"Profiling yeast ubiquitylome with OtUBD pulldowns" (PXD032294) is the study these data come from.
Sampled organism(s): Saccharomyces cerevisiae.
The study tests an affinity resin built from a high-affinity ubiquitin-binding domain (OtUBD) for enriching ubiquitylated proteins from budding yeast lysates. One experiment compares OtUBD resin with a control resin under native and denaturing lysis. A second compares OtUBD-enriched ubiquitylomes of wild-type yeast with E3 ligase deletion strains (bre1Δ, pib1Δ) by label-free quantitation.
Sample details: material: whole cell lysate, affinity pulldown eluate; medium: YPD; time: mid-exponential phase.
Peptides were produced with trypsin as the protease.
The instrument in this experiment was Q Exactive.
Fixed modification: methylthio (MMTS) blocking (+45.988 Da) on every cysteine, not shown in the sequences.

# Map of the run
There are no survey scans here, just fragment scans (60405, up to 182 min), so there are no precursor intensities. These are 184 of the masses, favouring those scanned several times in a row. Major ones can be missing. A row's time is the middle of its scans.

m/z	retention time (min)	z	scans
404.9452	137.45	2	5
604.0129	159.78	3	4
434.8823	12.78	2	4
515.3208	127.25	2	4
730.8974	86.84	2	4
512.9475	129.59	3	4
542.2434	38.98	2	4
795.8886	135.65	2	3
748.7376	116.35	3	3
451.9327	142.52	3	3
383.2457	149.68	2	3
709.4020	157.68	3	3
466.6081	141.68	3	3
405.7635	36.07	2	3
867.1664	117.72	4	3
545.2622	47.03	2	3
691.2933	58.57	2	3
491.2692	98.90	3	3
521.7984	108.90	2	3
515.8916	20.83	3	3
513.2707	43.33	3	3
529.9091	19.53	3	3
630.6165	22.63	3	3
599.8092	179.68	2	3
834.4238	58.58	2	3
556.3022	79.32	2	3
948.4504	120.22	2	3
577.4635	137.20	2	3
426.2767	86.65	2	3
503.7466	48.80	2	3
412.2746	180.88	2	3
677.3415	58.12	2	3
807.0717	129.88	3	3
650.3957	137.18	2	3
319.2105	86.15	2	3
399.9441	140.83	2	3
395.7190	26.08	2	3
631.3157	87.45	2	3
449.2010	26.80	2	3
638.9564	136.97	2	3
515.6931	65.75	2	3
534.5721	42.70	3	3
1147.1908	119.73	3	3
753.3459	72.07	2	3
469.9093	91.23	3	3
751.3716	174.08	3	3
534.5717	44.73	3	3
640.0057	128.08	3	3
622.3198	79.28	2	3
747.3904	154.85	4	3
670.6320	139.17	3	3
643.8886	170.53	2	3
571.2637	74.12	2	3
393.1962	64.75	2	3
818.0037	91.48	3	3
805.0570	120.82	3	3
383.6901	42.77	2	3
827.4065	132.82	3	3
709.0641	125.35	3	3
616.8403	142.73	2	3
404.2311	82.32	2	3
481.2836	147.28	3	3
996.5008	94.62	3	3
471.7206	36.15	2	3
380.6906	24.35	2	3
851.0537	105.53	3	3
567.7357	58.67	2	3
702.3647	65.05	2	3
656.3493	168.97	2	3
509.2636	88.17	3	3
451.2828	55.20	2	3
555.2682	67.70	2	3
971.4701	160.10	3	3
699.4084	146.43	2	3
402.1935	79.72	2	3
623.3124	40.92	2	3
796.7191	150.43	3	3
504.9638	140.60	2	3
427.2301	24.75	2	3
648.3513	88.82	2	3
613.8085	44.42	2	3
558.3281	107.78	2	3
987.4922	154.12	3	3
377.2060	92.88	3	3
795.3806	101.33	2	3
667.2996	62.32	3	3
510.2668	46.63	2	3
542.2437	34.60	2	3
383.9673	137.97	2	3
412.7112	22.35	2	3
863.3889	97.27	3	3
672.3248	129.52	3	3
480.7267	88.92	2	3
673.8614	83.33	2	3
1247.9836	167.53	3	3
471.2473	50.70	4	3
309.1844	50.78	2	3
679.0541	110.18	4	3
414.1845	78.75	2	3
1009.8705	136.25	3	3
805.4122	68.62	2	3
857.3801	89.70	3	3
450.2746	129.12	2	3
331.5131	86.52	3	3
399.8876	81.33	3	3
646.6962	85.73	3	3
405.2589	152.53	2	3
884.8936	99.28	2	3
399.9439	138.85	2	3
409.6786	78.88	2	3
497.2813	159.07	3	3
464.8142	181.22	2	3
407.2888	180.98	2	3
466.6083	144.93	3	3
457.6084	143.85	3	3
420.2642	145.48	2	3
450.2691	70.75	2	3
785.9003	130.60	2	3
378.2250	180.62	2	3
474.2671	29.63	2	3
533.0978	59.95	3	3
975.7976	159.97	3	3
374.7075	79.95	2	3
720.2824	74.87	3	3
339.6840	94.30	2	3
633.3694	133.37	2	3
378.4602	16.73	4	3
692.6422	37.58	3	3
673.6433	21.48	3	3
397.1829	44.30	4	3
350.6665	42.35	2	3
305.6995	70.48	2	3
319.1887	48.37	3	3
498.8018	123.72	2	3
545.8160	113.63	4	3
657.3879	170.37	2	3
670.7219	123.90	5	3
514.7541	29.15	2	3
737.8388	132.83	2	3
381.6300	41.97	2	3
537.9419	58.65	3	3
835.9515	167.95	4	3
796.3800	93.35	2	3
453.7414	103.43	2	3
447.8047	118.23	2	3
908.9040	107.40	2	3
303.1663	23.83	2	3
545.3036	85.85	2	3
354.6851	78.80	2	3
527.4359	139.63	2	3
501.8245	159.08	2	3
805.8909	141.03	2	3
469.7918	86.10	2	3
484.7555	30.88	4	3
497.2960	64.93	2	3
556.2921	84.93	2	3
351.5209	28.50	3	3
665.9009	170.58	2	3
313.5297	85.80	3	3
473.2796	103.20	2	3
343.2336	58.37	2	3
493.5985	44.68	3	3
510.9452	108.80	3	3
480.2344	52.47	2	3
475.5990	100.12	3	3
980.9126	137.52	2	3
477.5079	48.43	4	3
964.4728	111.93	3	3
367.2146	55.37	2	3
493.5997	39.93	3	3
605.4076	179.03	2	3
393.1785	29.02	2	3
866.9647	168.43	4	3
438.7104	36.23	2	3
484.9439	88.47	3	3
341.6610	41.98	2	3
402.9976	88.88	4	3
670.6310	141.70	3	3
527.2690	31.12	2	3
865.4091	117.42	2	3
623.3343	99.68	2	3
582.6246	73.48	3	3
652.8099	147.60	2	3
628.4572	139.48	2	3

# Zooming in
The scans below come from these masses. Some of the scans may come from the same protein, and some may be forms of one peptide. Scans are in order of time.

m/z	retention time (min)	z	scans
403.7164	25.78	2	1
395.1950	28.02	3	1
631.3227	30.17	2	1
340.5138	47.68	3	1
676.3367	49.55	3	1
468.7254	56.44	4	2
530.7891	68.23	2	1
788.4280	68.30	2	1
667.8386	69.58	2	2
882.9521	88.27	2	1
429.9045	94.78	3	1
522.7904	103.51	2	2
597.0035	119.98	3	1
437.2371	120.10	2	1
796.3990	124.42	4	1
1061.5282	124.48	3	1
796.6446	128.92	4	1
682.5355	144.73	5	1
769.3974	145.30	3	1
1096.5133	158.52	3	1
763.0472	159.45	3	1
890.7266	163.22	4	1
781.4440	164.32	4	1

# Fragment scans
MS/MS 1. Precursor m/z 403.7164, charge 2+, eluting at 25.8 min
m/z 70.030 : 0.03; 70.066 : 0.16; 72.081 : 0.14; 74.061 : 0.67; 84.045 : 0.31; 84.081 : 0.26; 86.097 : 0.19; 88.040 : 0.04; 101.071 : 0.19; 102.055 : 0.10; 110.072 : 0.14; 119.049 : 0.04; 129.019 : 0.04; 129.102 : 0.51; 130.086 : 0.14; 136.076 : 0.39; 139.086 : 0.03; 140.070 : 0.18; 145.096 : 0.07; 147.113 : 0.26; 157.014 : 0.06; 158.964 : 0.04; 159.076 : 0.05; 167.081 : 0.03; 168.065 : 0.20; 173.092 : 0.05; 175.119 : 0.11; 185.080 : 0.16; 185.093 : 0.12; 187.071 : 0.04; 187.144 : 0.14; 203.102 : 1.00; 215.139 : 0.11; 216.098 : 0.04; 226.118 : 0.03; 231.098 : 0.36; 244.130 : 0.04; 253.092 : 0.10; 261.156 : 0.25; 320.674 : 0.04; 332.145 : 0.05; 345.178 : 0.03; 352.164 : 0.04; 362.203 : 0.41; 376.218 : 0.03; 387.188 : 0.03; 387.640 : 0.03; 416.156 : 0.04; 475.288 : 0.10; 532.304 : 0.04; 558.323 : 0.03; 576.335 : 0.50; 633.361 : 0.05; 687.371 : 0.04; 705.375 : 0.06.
Proposed peptides:
  TETLTNK, secure
Ion assignments: 74.061 is a1, 84.045 is immonium E-H2O, 84.081 is immonium K-NH3, 86.097 is immonium L/I, 102.055 is immonium E, 129.102 is y1-H2O, 130.086 is y1-NH3, 147.113 is y1, 187.144 is internal TL-CO, 203.102 is a2, 215.139 is internal TL, 216.098 is internal TN, 231.098 is b2, 244.130 is y2-NH3, 261.156 is y2, 332.145 is b3, 345.178 is y3-NH3, 362.203 is y3, 475.288 is y4, 558.323 is y5-H2O, 576.335 is y5, 687.371 is y6-H2O, 705.375 is y6

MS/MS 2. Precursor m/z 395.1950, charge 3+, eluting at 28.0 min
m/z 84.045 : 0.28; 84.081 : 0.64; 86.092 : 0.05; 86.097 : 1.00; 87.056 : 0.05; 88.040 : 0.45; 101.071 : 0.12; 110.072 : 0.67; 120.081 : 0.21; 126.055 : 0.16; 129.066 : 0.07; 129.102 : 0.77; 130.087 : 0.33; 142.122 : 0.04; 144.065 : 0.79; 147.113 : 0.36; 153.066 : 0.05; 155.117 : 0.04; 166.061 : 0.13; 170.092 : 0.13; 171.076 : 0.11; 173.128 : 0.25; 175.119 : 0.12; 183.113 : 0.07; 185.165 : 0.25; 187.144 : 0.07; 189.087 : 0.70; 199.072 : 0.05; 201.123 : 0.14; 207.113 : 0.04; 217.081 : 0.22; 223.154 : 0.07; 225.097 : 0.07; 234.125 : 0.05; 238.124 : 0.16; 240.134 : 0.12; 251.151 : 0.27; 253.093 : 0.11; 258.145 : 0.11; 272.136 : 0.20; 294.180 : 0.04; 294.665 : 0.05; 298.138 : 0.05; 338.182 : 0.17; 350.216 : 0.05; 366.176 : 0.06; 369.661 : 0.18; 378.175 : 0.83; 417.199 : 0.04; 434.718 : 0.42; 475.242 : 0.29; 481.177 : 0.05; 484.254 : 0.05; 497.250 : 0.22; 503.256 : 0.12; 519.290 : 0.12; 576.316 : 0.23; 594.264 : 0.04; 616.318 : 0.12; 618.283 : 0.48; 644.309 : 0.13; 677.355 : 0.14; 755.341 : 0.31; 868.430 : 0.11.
Proposed peptides:
  DTVLHDNNQK, secure
Ion assignments: 84.045 is immonium Q-NH3, 84.081 is immonium K-NH3, 86.097 is immonium L/I, 87.056 is immonium N, 88.040 is a1, 101.071 is immonium Q, 110.072 is immonium H, 129.102 is y1-H2O, 130.087 is y1-NH3, 147.113 is y1, 173.128 is internal TV-CO, 183.113 is internal TV-H2O, 189.087 is a2, 199.072 is b2-H2O, 201.123 is internal TV, 217.081 is b2, 223.154 is internal LH-CO, 225.097 is internal HD-CO, 251.151 is internal LH, 253.093 is internal HD, 258.145 is y2-NH3, 298.138 is b3-H2O, 350.216 is internal VLH, 366.176 is internal LHD, 369.661 is y6-NH3++, 378.175 is y6++, 434.718 is y7++, 475.242 is y8-H2O++, 481.177 is internal HDNN, 484.254 is y8++, 503.256 is y4, 618.283 is y5, 755.341 is y6, 868.430 is y7

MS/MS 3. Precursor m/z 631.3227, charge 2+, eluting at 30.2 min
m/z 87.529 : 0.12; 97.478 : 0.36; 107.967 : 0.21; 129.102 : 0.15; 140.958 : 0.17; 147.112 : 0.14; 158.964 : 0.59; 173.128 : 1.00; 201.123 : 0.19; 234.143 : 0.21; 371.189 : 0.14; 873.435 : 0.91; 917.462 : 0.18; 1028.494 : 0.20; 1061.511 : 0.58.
Proposed peptides:
  SLSTPQREESK, probable
Ion assignments: 129.102 is y1-H2O, 147.112 is y1, 173.128 is a2, 201.123 is b2, 234.143 is y2, 371.189 is b4-H2O, 873.435 is y7, 1028.494 is b9, 1061.511 is y9

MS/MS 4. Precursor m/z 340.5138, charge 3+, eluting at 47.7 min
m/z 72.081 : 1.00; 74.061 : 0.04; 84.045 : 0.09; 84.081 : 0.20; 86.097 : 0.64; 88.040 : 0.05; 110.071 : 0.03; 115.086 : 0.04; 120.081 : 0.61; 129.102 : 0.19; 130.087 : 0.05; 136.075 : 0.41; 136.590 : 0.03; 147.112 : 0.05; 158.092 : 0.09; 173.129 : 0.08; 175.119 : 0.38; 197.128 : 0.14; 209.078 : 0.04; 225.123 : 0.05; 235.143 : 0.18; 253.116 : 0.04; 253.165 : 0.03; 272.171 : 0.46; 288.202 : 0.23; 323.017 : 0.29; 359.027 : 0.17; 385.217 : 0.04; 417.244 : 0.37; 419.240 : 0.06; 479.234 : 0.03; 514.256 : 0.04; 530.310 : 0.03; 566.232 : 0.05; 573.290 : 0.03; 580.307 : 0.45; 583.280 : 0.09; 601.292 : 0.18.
Proposed peptides:
  LRDESFPR, secure
Ion assignments: 84.045 is immonium E-H2O, 86.097 is immonium L/I, 88.040 is immonium D, 120.081 is immonium F, 136.590 is y2++, 158.092 is y1-NH3, 175.119 is y1, 253.165 is b2-NH3, 272.171 is y2, 385.217 is b3, 419.240 is y3, 514.256 is b4, 583.280 is b5-H2O, 601.292 is b5

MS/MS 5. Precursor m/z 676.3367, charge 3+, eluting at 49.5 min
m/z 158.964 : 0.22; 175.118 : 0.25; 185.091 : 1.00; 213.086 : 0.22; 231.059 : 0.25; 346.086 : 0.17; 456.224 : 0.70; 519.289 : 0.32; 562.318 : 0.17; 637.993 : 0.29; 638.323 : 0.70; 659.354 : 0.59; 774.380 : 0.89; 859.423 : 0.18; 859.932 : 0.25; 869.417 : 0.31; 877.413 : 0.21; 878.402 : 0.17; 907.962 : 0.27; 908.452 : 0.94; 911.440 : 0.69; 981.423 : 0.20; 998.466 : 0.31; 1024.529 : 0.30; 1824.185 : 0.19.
Proposed peptides:
  DPPSYKDTVLHDNNQKR, probable
Ion assignments: 175.118 is y1, 185.091 is a2, 213.086 is b2, 456.224 is y7++, 637.993 is y16+++, 659.354 is y5, 774.380 is y6, 859.423 is y14++, 859.932 is y14++ iso1, 907.962 is y15++, 911.440 is y7, 1024.529 is y8

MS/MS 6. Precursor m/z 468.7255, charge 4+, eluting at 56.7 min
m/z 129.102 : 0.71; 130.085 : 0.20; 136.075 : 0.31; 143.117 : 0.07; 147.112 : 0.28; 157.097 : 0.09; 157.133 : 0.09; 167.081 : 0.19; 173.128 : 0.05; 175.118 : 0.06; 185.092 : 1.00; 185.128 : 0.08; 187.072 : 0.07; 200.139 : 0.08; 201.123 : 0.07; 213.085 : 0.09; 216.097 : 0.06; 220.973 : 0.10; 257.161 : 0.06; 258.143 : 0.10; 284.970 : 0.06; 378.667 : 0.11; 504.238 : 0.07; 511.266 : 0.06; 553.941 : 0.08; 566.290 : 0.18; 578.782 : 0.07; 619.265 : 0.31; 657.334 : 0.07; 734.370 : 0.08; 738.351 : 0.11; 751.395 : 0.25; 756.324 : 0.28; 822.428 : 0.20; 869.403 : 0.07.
Against scan 5, this peptide measures about 155.12 Da lighter. The peaks in common include scan 5's b2. Shifted by that mass, divided by the ion's charge: scan 5's y5 to 504.238 (y4 here), y6 to 619.265 (y5 here), y7 to 756.324 (y6 here), y7++ to 378.667 (y6++ here), y8 to 869.403 (y7 here).
Proposed peptides:
  DPPSYKDTVLHDNN[+0.9840]QK, uncertain
  DPPSYKDTVLHDN[+0.9840]NQK, outside chance
Ion assignments for the first candidate: 129.102 is y1-H2O, 130.085 is y1-NH3, 136.075 is immonium Y, 147.112 is y1, 173.128 is internal TV-CO, 185.092 is a2, 201.123 is internal TV, 213.085 is b2, 257.161 is y2-H2O, 258.143 is y2-NH3, 378.667 is y6++, 504.238 is y4, 553.941 is y14+++, 619.265 is y5, 738.351 is y12++, 756.324 is y6, 869.403 is y7

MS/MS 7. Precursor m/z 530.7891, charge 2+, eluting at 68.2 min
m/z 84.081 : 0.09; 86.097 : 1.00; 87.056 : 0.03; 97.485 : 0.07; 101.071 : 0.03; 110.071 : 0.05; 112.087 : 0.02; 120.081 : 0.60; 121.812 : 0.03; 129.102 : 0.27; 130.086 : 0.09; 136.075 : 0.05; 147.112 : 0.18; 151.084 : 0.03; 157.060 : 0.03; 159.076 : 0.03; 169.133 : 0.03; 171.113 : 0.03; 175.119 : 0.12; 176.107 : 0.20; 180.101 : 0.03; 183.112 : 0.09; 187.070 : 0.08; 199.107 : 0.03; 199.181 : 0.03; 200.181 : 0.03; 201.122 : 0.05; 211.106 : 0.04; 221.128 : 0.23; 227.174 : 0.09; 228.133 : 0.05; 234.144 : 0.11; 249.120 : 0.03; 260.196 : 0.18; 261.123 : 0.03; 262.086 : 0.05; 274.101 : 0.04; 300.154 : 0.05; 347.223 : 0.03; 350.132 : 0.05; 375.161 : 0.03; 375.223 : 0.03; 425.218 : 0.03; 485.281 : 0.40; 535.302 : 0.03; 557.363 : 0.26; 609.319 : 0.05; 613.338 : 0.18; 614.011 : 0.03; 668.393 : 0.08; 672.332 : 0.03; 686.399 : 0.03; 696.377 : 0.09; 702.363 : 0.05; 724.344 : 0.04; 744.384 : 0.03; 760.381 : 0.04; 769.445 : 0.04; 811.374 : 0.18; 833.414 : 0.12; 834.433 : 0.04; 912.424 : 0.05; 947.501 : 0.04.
Proposed peptides:
  LNM[+15.9949]EPLLSK, secure
Ion assignments: 84.081 is immonium K-NH3, 86.097 is immonium L/I, 87.056 is immonium N, 129.102 is y1-H2O, 130.086 is y1-NH3, 147.112 is y1, 211.106 is b2-NH3, 228.133 is b2, 234.144 is y2, 347.223 is y3, 557.363 is y5, 668.393 is y6-H2O, 686.399 is y6, 769.445 is y7-CH4SO

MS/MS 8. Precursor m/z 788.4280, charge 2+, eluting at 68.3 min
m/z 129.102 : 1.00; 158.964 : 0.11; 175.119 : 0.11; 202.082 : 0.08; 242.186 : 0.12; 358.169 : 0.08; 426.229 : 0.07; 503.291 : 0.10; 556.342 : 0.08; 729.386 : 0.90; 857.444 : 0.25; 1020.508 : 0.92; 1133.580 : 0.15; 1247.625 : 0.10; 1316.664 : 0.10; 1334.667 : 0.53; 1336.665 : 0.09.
Proposed peptides:
  LKSNIYQPESLQR, secure
Ion assignments: 175.119 is y1, 202.082 is internal SN, 242.186 is b2, 426.229 is b4-NH3, 503.291 is y4, 556.342 is b5, 729.386 is y6, 857.444 is y7, 1020.508 is y8, 1133.580 is y9, 1247.625 is y10, 1316.664 is y11-H2O, 1334.667 is y11

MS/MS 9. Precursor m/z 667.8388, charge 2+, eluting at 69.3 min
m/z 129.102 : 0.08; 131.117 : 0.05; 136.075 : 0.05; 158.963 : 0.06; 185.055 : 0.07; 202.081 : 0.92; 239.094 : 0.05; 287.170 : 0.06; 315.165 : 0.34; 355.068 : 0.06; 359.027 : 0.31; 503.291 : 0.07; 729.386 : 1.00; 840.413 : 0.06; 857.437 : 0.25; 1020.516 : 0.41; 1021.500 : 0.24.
Against scan 8, the neutral mass is about 241.18 Da lighter. Shared peaks include scan 8's y4, y6 and y7. Moved by the same mass: scan 8's b5 to 315.165 (b3 here).
Proposed peptides:
  SNIYQPESLQR, secure
Ion assignments: 136.075 is immonium Y, 185.055 is b2-NH3, 202.081 is b2, 287.170 is a3, 315.165 is b3, 503.291 is y4, 729.386 is y6, 840.413 is y7-NH3, 857.437 is y7

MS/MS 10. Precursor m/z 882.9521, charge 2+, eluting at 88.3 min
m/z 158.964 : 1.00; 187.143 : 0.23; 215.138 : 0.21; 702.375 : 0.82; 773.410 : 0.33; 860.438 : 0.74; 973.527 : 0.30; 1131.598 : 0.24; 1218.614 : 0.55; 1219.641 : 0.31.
Proposed peptides:
  LSTSSASSALSAPSTEIR, probable
Ion assignments: 702.375 is y6, 773.410 is y7, 860.438 is y8, 973.527 is y9, 1131.598 is y11, 1218.614 is y12

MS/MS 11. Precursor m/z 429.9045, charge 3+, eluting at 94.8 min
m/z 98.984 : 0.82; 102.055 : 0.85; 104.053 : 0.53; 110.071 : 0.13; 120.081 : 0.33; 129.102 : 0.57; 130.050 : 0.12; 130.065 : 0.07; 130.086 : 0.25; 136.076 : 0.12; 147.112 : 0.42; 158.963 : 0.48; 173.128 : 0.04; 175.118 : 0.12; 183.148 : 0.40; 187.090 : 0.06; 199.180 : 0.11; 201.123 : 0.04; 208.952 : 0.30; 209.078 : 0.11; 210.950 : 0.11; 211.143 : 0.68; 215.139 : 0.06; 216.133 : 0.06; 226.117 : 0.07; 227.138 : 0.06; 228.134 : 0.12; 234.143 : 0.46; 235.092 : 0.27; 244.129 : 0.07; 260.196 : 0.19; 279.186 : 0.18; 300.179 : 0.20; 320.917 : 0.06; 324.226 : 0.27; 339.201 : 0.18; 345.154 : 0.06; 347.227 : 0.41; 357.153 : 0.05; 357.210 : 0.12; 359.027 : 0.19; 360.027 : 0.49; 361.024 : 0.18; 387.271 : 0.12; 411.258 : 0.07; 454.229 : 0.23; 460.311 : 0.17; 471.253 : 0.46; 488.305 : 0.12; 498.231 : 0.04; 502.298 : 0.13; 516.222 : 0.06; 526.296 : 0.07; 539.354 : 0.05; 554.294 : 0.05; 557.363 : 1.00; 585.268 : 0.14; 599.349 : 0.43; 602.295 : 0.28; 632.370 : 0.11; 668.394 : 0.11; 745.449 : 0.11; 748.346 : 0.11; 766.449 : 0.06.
Against scan 7, this peptide measures about 227.13 Da heavier. Shared peaks include scan 7's y1, y2, y3 and y5.
Proposed peptides:
  DKLNMEPLLSK, secure
Ion assignments: 102.055 is immonium E, 104.053 is immonium M, 129.102 is y1-H2O, 130.086 is y1-NH3, 147.112 is y1, 216.133 is a2, 226.117 is b2-H2O, 234.143 is y2, 244.129 is b2, 279.186 is y5++, 324.226 is internal PLL, 339.201 is b3-H2O, 347.227 is y3, 357.210 is b3, 411.258 is internal PLLS, 454.229 is b4-NH3, 460.311 is y4, 471.253 is b4, 539.354 is y5-H2O, 557.363 is y5, 585.268 is b5-NH3, 602.295 is b5, 668.394 is y6-H2O

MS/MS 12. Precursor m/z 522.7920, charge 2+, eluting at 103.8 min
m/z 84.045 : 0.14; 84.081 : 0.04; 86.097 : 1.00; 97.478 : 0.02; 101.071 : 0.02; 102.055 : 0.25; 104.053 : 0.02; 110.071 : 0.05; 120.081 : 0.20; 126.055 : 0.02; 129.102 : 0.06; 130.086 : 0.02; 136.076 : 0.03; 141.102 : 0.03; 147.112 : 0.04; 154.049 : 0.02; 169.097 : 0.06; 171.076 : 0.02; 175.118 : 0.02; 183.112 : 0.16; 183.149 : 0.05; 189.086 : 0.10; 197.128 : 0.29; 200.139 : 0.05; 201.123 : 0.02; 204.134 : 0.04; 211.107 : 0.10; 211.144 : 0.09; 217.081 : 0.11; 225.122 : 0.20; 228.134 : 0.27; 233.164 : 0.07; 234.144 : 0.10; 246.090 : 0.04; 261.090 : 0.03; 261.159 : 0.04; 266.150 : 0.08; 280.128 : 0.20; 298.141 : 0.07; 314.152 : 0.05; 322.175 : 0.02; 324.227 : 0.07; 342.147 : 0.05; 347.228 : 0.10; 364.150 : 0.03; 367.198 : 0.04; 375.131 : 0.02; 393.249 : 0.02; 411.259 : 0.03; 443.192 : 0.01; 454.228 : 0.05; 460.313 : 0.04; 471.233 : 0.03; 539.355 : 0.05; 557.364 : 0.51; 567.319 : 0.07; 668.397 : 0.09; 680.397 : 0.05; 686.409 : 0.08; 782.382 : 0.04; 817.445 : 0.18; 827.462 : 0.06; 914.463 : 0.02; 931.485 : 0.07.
Against scan 7, this peptide measures about 15.99 Da lighter. Recurring here: scan 7's b2, y1, y2, y3, y5 and y6.
Proposed peptides:
  LNMEPLLSK, secure
Ion assignments: 84.045 is immonium E-H2O, 84.081 is immonium K-NH3, 86.097 is immonium L/I, 102.055 is immonium E, 104.053 is immonium M, 129.102 is y1-H2O, 130.086 is y1-NH3, 147.112 is y1, 183.112 is internal LS-H2O, 183.149 is internal PL-CO, 200.139 is a2, 201.123 is internal LS, 211.107 is b2-NH3, 211.144 is internal PL, 228.134 is b2, 234.144 is y2, 246.090 is internal NM, 261.090 is internal ME, 324.227 is internal PLL, 342.147 is b3-NH3, 347.228 is y3, 375.131 is internal NME, 411.259 is internal PLLS, 460.313 is y4, 539.355 is y5-H2O, 557.364 is y5, 668.397 is y6-H2O, 686.409 is y6, 817.445 is y7, 914.463 is y8-NH3, 931.485 is y8

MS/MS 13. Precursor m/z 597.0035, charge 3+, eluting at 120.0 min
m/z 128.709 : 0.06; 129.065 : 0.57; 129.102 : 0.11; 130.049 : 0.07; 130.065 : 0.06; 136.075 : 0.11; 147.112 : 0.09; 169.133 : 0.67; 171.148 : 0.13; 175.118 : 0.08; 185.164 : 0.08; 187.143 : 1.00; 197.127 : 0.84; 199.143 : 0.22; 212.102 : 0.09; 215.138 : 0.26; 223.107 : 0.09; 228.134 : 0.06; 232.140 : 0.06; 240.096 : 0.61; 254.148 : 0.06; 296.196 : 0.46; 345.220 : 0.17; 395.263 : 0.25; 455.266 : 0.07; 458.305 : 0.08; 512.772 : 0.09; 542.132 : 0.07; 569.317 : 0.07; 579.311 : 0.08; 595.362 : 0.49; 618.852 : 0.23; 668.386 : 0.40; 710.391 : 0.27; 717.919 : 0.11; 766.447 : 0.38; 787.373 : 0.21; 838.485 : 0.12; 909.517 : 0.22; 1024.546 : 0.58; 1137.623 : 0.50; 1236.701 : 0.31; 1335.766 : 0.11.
Proposed peptides:
  [+42.0106]-SQPVVVIDAKDHLLGR, secure
Ion assignments: 130.049 is b1, 169.133 is internal PV-CO, 171.148 is internal VV-CO, 175.118 is y1, 197.127 is internal PV, 199.143 is internal VV, 232.140 is y2, 240.096 is b2-H2O, 296.196 is internal PVV, 345.220 is y3, 395.263 is internal PVVV, 455.266 is y8++, 458.305 is y4, 512.772 is y9++, 569.317 is y10++, 595.362 is y5, 618.852 is y11++, 668.386 is y12++, 710.391 is y6, 717.919 is y13++, 766.447 is y14++, 838.485 is y7, 909.517 is y8, 1024.546 is y9, 1137.623 is y10, 1236.701 is y11, 1335.766 is y12

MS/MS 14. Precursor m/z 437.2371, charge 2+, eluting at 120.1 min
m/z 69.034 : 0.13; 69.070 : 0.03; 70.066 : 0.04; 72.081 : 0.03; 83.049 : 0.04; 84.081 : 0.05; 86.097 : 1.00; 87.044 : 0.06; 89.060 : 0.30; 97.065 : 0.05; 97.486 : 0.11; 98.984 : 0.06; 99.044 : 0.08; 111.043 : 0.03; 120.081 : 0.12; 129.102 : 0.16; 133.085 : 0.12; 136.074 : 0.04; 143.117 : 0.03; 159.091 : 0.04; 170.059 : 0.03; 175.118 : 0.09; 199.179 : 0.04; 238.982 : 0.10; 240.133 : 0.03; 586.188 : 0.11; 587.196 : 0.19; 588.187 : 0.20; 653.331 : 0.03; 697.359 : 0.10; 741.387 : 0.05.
Proposed peptides: unknown

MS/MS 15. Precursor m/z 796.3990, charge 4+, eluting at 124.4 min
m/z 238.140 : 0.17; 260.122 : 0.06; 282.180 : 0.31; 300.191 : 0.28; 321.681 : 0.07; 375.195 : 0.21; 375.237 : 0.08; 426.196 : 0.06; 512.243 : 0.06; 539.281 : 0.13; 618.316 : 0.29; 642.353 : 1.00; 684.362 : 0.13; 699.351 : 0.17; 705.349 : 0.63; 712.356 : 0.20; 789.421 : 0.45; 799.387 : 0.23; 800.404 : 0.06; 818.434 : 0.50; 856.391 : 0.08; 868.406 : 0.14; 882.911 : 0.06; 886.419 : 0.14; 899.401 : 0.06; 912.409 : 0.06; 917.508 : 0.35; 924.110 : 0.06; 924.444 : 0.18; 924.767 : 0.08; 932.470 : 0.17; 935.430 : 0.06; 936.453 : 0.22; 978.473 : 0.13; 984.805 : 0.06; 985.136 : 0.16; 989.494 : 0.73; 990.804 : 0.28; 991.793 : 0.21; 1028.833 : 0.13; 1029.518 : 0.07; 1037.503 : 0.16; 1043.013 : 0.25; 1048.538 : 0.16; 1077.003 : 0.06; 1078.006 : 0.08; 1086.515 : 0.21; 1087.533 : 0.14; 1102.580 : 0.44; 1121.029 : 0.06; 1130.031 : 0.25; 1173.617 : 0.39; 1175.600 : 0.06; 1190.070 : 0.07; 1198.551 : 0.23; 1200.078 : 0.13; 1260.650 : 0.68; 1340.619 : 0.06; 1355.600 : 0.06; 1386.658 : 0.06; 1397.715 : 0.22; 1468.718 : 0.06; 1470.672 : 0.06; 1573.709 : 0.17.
Proposed peptides:
  VLSLSSSLHSSPNNSGFAHSALGNLSNESLR, secure
Ion assignments: 282.180 is b3-H2O, 300.191 is b3, 375.237 is y3, 539.281 is y15+++, 618.316 is y5, 699.351 is y13++, 705.349 is y6, 712.356 is b14++, 799.387 is y23+++, 818.434 is y7, 924.110 is y27+++, 924.444 is y27+++ iso1, 932.470 is y8, 989.494 is y9, 990.804 is y29+++, 1043.013 is y20++, 1078.006 is y21-NH3++, 1086.515 is y21++, 1102.580 is y10, 1121.029 is y22-H2O++, 1130.031 is y22++, 1173.617 is y11, 1190.070 is y23-NH3++, 1198.551 is y23++, 1260.650 is y12, 1397.715 is y13

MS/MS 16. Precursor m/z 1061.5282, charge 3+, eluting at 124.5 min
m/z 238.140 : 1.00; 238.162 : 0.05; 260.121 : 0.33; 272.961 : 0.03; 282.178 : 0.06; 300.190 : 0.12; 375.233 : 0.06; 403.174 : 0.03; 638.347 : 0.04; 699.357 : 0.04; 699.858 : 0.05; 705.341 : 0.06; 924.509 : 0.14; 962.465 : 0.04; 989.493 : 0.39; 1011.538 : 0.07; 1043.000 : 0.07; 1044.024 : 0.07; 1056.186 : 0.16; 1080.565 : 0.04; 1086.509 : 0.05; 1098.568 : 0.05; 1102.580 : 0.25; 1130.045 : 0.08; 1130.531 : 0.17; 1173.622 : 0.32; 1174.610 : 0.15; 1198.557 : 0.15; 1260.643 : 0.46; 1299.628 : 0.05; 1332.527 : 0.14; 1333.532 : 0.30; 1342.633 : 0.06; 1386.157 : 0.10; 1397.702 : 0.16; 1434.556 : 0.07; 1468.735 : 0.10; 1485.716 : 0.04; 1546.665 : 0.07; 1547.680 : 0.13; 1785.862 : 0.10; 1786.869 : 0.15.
Same neutral mass as scan 15, at another charge and at about the same time. The peaks in common include scan 15's y11, y12, y13, y13++, y20++, y21++, y22++ and y23++.
Proposed peptides:
  VLSLSSSLHSSPNNSGFAHSALGNLSNESLR, probable
Ion assignments: 282.178 is b3-H2O, 300.190 is b3, 375.233 is y3, 699.357 is y13++, 699.858 is y13++ iso1, 705.341 is y6, 924.509 is b9, 989.493 is y9, 1011.538 is b10, 1043.000 is y20++, 1080.565 is b11-H2O, 1086.509 is y21++, 1098.568 is b11, 1102.580 is y10, 1130.045 is y22++, 1173.622 is y11, 1198.557 is y23++, 1260.643 is y12, 1397.702 is y13, 1468.735 is y14, 1485.716 is y29++, 1785.862 is b18, 1786.869 is b18 iso1

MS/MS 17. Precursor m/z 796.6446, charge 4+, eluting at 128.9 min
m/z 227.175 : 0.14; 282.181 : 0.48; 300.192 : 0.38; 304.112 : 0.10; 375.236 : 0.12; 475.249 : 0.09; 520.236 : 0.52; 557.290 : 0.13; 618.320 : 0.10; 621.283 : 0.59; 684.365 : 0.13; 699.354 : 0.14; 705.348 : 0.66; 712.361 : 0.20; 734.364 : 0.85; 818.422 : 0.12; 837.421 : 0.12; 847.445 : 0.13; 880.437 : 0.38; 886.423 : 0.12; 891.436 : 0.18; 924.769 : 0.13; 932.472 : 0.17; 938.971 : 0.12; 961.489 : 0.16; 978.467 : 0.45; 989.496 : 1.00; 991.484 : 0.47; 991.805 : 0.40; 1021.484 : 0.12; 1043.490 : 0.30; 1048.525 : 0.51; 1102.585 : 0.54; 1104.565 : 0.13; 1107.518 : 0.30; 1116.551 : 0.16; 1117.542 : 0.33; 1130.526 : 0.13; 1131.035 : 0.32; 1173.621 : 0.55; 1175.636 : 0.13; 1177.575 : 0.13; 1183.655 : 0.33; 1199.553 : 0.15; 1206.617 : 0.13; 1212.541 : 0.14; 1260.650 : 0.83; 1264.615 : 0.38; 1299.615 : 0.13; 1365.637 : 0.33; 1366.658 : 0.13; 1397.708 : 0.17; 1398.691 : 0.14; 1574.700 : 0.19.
Against scan 15, the neutral mass is about 0.98 Da heavier. The peaks in common include that scan's y7, y8, y9, y10, y11, y12, y13 and y13++. Moved by the same mass, divided by the ion's charge: scan 15's y20++ to 1043.490, y22++ to 1130.526.
Proposed peptides:
  VLSLSSSLHSSPNN[+0.9840]SGFAHSALGNLSNESLR, uncertain
  VLSLSSSLHSSPN[+0.9840]NSGFAHSALGNLSNESLR, outside chance
Ion assignments for the first candidate: 282.181 is b3-H2O, 300.192 is b3, 375.236 is y3, 618.320 is y5, 699.354 is y13++, 705.348 is y6, 818.422 is y7, 880.437 is y17++, 932.472 is y8, 989.496 is y9, 1043.490 is y20++, 1102.585 is y10, 1117.542 is b23-H2O++, 1130.526 is y22++, 1131.035 is y22++ iso1, 1173.621 is y11, 1260.650 is y12, 1397.708 is y13

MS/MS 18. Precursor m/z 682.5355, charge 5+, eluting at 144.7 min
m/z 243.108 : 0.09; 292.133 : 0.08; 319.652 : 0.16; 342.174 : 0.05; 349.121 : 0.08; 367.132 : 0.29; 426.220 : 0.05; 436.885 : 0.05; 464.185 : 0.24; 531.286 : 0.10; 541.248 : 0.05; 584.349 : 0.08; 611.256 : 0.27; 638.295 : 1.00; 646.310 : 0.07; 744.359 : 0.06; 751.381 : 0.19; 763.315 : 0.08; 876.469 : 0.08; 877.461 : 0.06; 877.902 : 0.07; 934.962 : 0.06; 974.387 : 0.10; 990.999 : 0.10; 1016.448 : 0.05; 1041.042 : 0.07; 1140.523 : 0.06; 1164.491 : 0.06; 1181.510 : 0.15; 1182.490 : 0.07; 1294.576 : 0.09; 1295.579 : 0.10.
Proposed peptides:
  HDNPFFTDLNQVLIEDELKNHDKN[+0.9840]ELNR, favoured
  HDNPFFTDLNQVLIEDELKNHDKNELN[+0.9840]R, outside chance
Ion assignments for the first candidate: 342.174 is internal NQV, 349.121 is b3-H2O, 367.132 is b3, 464.185 is b4, 531.286 is y4, 611.256 is b5, 646.310 is y5, 877.902 is y14++, 974.387 is b8, 990.999 is y16++, 1140.523 is y9

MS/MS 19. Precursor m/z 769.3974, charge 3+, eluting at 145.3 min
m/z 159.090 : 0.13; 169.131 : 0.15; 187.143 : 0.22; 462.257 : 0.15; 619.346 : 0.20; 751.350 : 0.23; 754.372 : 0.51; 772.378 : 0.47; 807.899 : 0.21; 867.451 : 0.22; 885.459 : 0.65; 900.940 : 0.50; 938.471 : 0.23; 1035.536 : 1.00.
Proposed peptides:
  KINDAETIIDGTPSELFDTVK, probable
Ion assignments: 462.257 is y4, 754.372 is b7-H2O, 772.378 is b7, 867.451 is b8-H2O, 885.459 is b8, 938.471 is y8, 1035.536 is y9

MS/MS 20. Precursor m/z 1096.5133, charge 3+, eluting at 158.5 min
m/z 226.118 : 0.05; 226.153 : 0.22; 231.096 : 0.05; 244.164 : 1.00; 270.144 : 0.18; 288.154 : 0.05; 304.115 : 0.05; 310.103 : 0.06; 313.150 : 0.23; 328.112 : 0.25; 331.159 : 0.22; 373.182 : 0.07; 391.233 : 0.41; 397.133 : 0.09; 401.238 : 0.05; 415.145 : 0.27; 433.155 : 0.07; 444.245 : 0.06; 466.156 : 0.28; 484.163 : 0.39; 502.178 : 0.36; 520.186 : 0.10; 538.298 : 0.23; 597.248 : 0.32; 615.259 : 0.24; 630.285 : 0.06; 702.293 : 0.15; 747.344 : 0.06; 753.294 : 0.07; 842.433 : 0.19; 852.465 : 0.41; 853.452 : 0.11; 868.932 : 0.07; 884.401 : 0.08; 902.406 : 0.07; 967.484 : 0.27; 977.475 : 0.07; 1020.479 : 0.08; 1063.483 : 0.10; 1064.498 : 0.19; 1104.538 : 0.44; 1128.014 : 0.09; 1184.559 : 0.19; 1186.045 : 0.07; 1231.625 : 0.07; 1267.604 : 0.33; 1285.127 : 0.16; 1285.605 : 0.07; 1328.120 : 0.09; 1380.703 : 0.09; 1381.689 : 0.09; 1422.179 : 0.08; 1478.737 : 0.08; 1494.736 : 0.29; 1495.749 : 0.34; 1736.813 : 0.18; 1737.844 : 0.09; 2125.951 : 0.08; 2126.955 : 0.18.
Proposed peptides:
  ETDSSISSILESSDDNINLYHN[+0.9840]SNIFFPK, favoured
  ETDSSISSILESSDDNINLYHNSN[+0.9840]IFFPK, outside chance
Ion assignments for the first candidate: 226.153 is y2-H2O, 231.096 is b2, 244.164 is y2, 270.144 is internal SSI-H2O, 288.154 is internal SSI, 304.115 is internal TDS, 328.112 is b3-H2O, 391.233 is y3, 401.238 is internal ISSI, 415.145 is b4-H2O, 433.155 is b4, 502.178 is b5-H2O, 520.186 is b5, 538.298 is y4, 615.259 is b6-H2O, 702.293 is b7-H2O, 852.465 is y7, 902.406 is b9-H2O, 967.484 is y8, 1063.483 is y18++, 1104.538 is y9, 1128.014 is y19++, 1184.559 is y20++, 1267.604 is y10, 1328.120 is y23++, 1380.703 is y11, 1494.736 is y12, 1495.749 is y12 iso1, 2125.951 is y18, 2126.955 is y18 iso1

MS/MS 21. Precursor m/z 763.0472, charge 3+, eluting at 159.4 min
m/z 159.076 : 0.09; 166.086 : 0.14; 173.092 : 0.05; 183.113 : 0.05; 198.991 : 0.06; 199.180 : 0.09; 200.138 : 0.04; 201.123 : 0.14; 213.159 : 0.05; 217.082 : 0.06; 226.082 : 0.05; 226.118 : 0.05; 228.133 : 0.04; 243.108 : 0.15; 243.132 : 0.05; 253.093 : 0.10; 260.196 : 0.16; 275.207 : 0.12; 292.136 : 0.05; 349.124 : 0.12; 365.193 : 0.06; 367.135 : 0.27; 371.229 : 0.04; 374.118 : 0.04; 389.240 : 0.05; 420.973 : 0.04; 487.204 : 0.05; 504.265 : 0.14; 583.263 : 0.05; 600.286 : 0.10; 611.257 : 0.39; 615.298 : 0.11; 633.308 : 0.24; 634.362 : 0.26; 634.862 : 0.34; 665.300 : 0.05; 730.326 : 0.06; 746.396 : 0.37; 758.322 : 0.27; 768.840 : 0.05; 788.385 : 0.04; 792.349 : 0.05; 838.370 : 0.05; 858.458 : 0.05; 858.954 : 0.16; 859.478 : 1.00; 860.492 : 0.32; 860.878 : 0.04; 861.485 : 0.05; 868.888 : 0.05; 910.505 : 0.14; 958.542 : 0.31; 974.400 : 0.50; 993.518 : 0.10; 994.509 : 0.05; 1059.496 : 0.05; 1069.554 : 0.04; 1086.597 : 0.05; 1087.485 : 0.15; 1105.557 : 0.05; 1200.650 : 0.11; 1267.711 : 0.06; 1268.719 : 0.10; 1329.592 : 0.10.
Proposed peptides:
  HDNPFFTDLNQVLIEDELK, secure
Ion assignments: 200.138 is internal LN-CO, 213.159 is internal VL, 217.082 is internal TD, 228.133 is internal LN, 243.108 is internal NQ, 243.132 is internal IE, 253.093 is b2, 260.196 is y2, 349.124 is b3-H2O, 365.193 is y6-NH3++, 367.135 is b3, 371.229 is y3-H2O, 374.118 is internal EDE, 389.240 is y3, 487.204 is internal IEDE, 504.265 is y4, 583.263 is a5, 611.257 is b5, 615.298 is y5-H2O, 633.308 is y5, 665.300 is b11++, 730.326 is a6, 746.396 is y6, 758.322 is b6, 859.478 is y7, 958.542 is y8, 974.400 is b8, 1059.496 is a9, 1086.597 is y9, 1087.485 is b9, 1200.650 is y10, 1329.592 is b11

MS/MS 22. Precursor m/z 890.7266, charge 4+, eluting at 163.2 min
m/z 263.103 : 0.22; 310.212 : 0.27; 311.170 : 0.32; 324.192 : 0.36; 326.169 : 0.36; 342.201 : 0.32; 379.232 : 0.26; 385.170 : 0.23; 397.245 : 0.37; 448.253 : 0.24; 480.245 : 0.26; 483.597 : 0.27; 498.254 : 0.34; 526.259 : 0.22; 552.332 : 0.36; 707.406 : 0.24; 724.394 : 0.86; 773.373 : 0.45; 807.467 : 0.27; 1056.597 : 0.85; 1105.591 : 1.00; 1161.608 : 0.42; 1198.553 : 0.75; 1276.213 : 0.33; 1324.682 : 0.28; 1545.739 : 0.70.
Proposed peptides:
  EVLSSPVLSPNVQPLDILIPHLPSTSLTRNS[+79.9663]R, outside chance
  EVLSSPVLSPNVQPLDILIPHLPSTS[+79.9663]LTRNSR, outside chance
  EVLSSPVLSPNVQPLDILIPHLPS[+79.9663]TSLTRNSR, outside chance
Ion assignments for the first candidate: 310.212 is internal PVL, 311.170 is internal PNV, 324.192 is b3-H2O, 326.169 is internal PLD, 342.201 is b3, 397.245 is internal SPVL, 498.254 is b5-H2O, 552.332 is internal PLDIL, 724.394 is y13-H3PO4++, 773.373 is y13++, 807.467 is b8-H2O, 1056.597 is y19-H3PO4++, 1105.591 is y19++, 1198.553 is y10, 1324.682 is y23++, 1545.739 is y13

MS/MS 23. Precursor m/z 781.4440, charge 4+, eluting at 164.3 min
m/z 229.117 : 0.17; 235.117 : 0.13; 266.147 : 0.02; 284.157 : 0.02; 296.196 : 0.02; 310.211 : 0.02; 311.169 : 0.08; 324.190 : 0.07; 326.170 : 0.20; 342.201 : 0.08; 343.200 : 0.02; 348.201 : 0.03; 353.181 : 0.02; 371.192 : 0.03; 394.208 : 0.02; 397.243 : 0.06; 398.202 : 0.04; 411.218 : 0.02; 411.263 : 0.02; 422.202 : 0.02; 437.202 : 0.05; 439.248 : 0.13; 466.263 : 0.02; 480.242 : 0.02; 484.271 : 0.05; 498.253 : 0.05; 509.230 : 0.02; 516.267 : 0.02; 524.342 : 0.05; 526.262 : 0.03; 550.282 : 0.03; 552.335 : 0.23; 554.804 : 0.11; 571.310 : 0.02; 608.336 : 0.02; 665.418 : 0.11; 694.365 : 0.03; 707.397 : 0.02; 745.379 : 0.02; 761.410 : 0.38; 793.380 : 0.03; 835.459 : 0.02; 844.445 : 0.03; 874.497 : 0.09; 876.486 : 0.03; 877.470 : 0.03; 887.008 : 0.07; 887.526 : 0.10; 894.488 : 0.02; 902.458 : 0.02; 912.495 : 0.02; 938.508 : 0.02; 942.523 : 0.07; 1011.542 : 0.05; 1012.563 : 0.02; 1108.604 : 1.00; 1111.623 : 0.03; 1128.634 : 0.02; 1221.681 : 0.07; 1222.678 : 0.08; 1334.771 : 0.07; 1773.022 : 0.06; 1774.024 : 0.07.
Proposed peptides:
  EVLSSPVLSPNVQPLDILIPHLPSTSLTR, probable
Ion assignments: 229.117 is b2, 235.117 is internal PH, 266.147 is internal SPV-H2O, 284.157 is internal SPV, 310.211 is internal PVL, 311.169 is internal PNV, 324.190 is b3-H2O, 326.170 is internal PLD, 342.201 is b3, 348.201 is internal IPH, 371.192 is internal SSPV, 397.243 is internal SPVL, 398.202 is internal SPNV, 411.218 is b4-H2O, 498.253 is b5-H2O, 516.267 is b5, 552.335 is internal PLDIL, 554.804 is y10++, 608.336 is internal PVLSPN, 665.418 is internal PLDILI, 694.365 is b7-H2O, 761.410 is y7, 874.497 is y8, 887.008 is y16++, 894.488 is b9-H2O, 912.495 is b9, 942.523 is y17-NH3++, 1011.542 is y9, 1108.604 is y10, 1221.681 is y11, 1222.678 is b12, 1334.771 is y12, 1773.022 is y16, 1774.024 is y16 iso1

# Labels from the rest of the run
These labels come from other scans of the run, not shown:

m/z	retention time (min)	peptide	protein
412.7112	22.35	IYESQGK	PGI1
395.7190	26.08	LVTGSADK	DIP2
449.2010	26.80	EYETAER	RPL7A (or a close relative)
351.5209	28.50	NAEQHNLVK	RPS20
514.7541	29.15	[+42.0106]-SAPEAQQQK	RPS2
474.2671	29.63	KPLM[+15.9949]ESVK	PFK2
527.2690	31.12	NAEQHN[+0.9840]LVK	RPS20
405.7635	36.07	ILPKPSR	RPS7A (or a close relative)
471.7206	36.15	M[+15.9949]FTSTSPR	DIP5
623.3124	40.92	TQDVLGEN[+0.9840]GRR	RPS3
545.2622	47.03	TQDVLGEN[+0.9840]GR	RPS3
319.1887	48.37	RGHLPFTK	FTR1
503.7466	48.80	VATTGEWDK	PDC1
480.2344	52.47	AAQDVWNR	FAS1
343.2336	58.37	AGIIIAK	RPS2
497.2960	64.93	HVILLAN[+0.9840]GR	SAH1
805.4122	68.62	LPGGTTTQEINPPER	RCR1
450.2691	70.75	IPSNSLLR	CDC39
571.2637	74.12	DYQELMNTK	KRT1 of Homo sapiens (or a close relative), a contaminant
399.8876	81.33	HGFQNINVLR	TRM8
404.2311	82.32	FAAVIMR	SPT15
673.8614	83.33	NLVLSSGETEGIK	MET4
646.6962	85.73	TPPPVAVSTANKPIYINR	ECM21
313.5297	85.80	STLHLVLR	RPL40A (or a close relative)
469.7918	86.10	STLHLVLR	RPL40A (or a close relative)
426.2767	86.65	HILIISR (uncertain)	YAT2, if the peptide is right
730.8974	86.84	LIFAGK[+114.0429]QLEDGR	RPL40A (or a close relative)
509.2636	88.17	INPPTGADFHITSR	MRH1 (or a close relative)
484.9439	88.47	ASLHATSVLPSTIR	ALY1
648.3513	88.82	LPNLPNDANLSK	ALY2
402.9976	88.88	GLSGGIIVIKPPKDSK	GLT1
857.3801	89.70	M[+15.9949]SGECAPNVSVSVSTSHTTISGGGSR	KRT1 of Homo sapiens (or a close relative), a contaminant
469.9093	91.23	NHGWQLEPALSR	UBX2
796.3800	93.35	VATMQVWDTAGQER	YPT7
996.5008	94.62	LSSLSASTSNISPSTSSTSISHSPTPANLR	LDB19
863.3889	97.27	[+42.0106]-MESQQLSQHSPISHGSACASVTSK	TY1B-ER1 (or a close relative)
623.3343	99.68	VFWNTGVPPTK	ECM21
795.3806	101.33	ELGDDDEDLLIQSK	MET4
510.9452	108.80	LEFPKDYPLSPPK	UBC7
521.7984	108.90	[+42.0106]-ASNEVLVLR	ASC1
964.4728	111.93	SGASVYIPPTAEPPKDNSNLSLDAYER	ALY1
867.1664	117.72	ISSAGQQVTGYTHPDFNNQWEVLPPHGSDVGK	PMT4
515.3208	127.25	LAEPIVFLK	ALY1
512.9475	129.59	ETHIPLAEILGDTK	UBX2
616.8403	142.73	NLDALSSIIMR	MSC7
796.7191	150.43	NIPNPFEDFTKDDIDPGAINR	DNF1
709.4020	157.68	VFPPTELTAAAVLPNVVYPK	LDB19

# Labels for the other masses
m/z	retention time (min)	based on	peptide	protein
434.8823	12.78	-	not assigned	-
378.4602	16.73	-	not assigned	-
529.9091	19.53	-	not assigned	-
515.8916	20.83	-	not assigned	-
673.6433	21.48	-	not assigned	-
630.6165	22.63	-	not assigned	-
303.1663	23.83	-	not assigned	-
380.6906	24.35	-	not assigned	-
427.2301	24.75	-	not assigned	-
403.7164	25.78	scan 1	TETLTNK	ALY2
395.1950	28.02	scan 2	DTVLHDNNQK	ALY2
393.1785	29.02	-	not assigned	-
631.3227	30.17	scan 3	SLSTPQREESK	ALY2
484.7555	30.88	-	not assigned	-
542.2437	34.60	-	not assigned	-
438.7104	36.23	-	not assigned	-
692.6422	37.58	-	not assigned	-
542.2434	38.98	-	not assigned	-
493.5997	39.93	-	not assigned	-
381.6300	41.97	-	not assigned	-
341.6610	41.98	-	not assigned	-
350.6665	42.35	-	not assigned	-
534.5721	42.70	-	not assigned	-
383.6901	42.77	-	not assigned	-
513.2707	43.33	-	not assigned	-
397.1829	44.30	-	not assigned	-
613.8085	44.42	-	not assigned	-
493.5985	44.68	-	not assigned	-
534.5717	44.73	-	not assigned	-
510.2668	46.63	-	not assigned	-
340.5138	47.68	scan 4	LRDESFPR	PDR15
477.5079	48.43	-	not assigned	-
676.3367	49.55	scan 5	DPPSYKDTVLHDNNQKR	ALY2
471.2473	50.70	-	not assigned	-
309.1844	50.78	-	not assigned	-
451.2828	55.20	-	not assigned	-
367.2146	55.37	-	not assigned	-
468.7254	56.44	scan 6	DPPSYKDTVLHDNN[+0.9840]QK (site uncertain)	ALY2
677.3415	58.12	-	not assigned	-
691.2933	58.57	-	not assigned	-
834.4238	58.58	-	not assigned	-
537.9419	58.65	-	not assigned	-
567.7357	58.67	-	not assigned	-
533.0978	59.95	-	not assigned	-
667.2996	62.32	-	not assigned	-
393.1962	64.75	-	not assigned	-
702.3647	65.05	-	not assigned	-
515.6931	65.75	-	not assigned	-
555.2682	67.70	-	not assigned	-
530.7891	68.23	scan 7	LNM[+15.9949]EPLLSK	ALY2
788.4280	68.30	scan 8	LKSNIYQPESLQR	ALY2
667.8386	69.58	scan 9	SNIYQPESLQR	ALY2
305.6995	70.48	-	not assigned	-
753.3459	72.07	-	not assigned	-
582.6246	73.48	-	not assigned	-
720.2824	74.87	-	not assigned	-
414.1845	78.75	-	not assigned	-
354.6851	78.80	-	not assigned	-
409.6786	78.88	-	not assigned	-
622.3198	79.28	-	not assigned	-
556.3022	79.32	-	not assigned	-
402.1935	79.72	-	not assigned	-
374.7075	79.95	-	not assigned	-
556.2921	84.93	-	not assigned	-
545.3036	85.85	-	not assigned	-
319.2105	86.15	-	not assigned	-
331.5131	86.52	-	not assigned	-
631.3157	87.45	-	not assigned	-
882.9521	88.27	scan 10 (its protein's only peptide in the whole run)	LSTSSASSALSAPSTEIR	PKH3 (rests on one peptide)
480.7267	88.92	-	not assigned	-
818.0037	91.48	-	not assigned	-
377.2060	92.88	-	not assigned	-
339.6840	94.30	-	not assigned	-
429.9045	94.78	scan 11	DKLNMEPLLSK	ALY2
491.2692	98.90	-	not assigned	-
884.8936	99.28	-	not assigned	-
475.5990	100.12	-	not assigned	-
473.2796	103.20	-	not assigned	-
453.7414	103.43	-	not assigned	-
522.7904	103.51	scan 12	LNMEPLLSK	ALY2
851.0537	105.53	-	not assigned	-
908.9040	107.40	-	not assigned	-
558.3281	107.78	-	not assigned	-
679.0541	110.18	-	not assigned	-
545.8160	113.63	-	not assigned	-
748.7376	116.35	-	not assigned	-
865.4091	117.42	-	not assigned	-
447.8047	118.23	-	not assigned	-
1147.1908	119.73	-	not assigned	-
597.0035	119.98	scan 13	[+42.0106]-SQPVVVIDAKDHLLGR	RPL16B
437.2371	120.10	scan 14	not assigned	-
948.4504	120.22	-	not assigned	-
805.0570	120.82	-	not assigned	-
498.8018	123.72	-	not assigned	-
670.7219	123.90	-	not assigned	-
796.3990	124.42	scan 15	VLSLSSSLHSSPNNSGFAHSALGNLSNESLR	ALY2
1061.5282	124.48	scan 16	VLSLSSSLHSSPNNSGFAHSALGNLSNESLR	ALY2
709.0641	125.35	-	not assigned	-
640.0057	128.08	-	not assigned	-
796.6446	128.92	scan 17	VLSLSSSLHSSPNN[+0.9840]SGFAHSALGNLSNESLR (site uncertain)	ALY2
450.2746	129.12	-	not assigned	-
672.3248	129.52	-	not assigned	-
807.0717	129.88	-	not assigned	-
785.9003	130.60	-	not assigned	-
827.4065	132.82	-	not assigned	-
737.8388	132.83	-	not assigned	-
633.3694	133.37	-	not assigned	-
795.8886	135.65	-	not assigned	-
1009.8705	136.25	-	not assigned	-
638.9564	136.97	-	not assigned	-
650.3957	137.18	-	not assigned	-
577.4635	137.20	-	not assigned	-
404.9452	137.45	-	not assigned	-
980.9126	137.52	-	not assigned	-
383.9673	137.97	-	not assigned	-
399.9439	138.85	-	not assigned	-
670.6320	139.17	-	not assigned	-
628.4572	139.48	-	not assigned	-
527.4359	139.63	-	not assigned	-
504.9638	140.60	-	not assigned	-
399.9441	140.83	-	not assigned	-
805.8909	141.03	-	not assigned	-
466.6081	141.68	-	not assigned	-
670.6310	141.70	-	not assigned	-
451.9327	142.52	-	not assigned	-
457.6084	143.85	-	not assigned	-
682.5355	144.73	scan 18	HDNPFFTDLNQVLIEDELKNHDKN[+0.9840]ELNR (site uncertain)	ALY2
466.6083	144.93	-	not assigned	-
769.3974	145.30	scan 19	KINDAETIIDGTPSELFDTVK	CFT2
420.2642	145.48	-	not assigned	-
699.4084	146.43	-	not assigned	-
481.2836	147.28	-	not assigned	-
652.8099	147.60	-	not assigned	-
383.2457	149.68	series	likely an ethoxylated polymer, one of a series 44.026 Da apart in neutral mass	-
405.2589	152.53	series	likely an ethoxylated polymer, one of a series 44.026 Da apart in neutral mass	-
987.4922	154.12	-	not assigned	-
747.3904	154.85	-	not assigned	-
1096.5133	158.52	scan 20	ETDSSISSILESSDDNINLYHN[+0.9840]SNIFFPK (site uncertain)	ALY2
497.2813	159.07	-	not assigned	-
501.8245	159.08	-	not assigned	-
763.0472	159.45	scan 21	HDNPFFTDLNQVLIEDELK	ALY2
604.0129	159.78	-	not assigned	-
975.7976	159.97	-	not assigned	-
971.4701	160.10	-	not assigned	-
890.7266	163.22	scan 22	EVLSSPVLSPNVQPLDILIPHLPSTSLTRNS[+79.9663]R (only a guess)	ALY2, if the peptide is right
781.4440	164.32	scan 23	EVLSSPVLSPNVQPLDILIPHLPSTSLTR	ALY2
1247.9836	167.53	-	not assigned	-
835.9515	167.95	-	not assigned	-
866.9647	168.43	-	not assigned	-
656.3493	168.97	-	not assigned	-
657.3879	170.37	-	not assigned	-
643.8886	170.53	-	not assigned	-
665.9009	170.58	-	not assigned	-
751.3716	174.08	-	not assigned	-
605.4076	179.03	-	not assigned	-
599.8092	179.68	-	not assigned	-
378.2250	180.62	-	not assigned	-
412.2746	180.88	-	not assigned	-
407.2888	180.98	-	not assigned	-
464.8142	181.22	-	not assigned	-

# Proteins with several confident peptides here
- Scans 1, 2, 3, 5, 6, 7, 8, 9, 11, 12, 15, 16, 17, 18, 20, 21 and 23: 14 peptides of Arrestin-related trafficking adapter 3 (ALY2, P47029). These scans cover residues 549-606, 630-642, 699-715, 774-784, 801-831, 849-876 and 902-919 of its 1046 residues. Scan 22 may belong here too.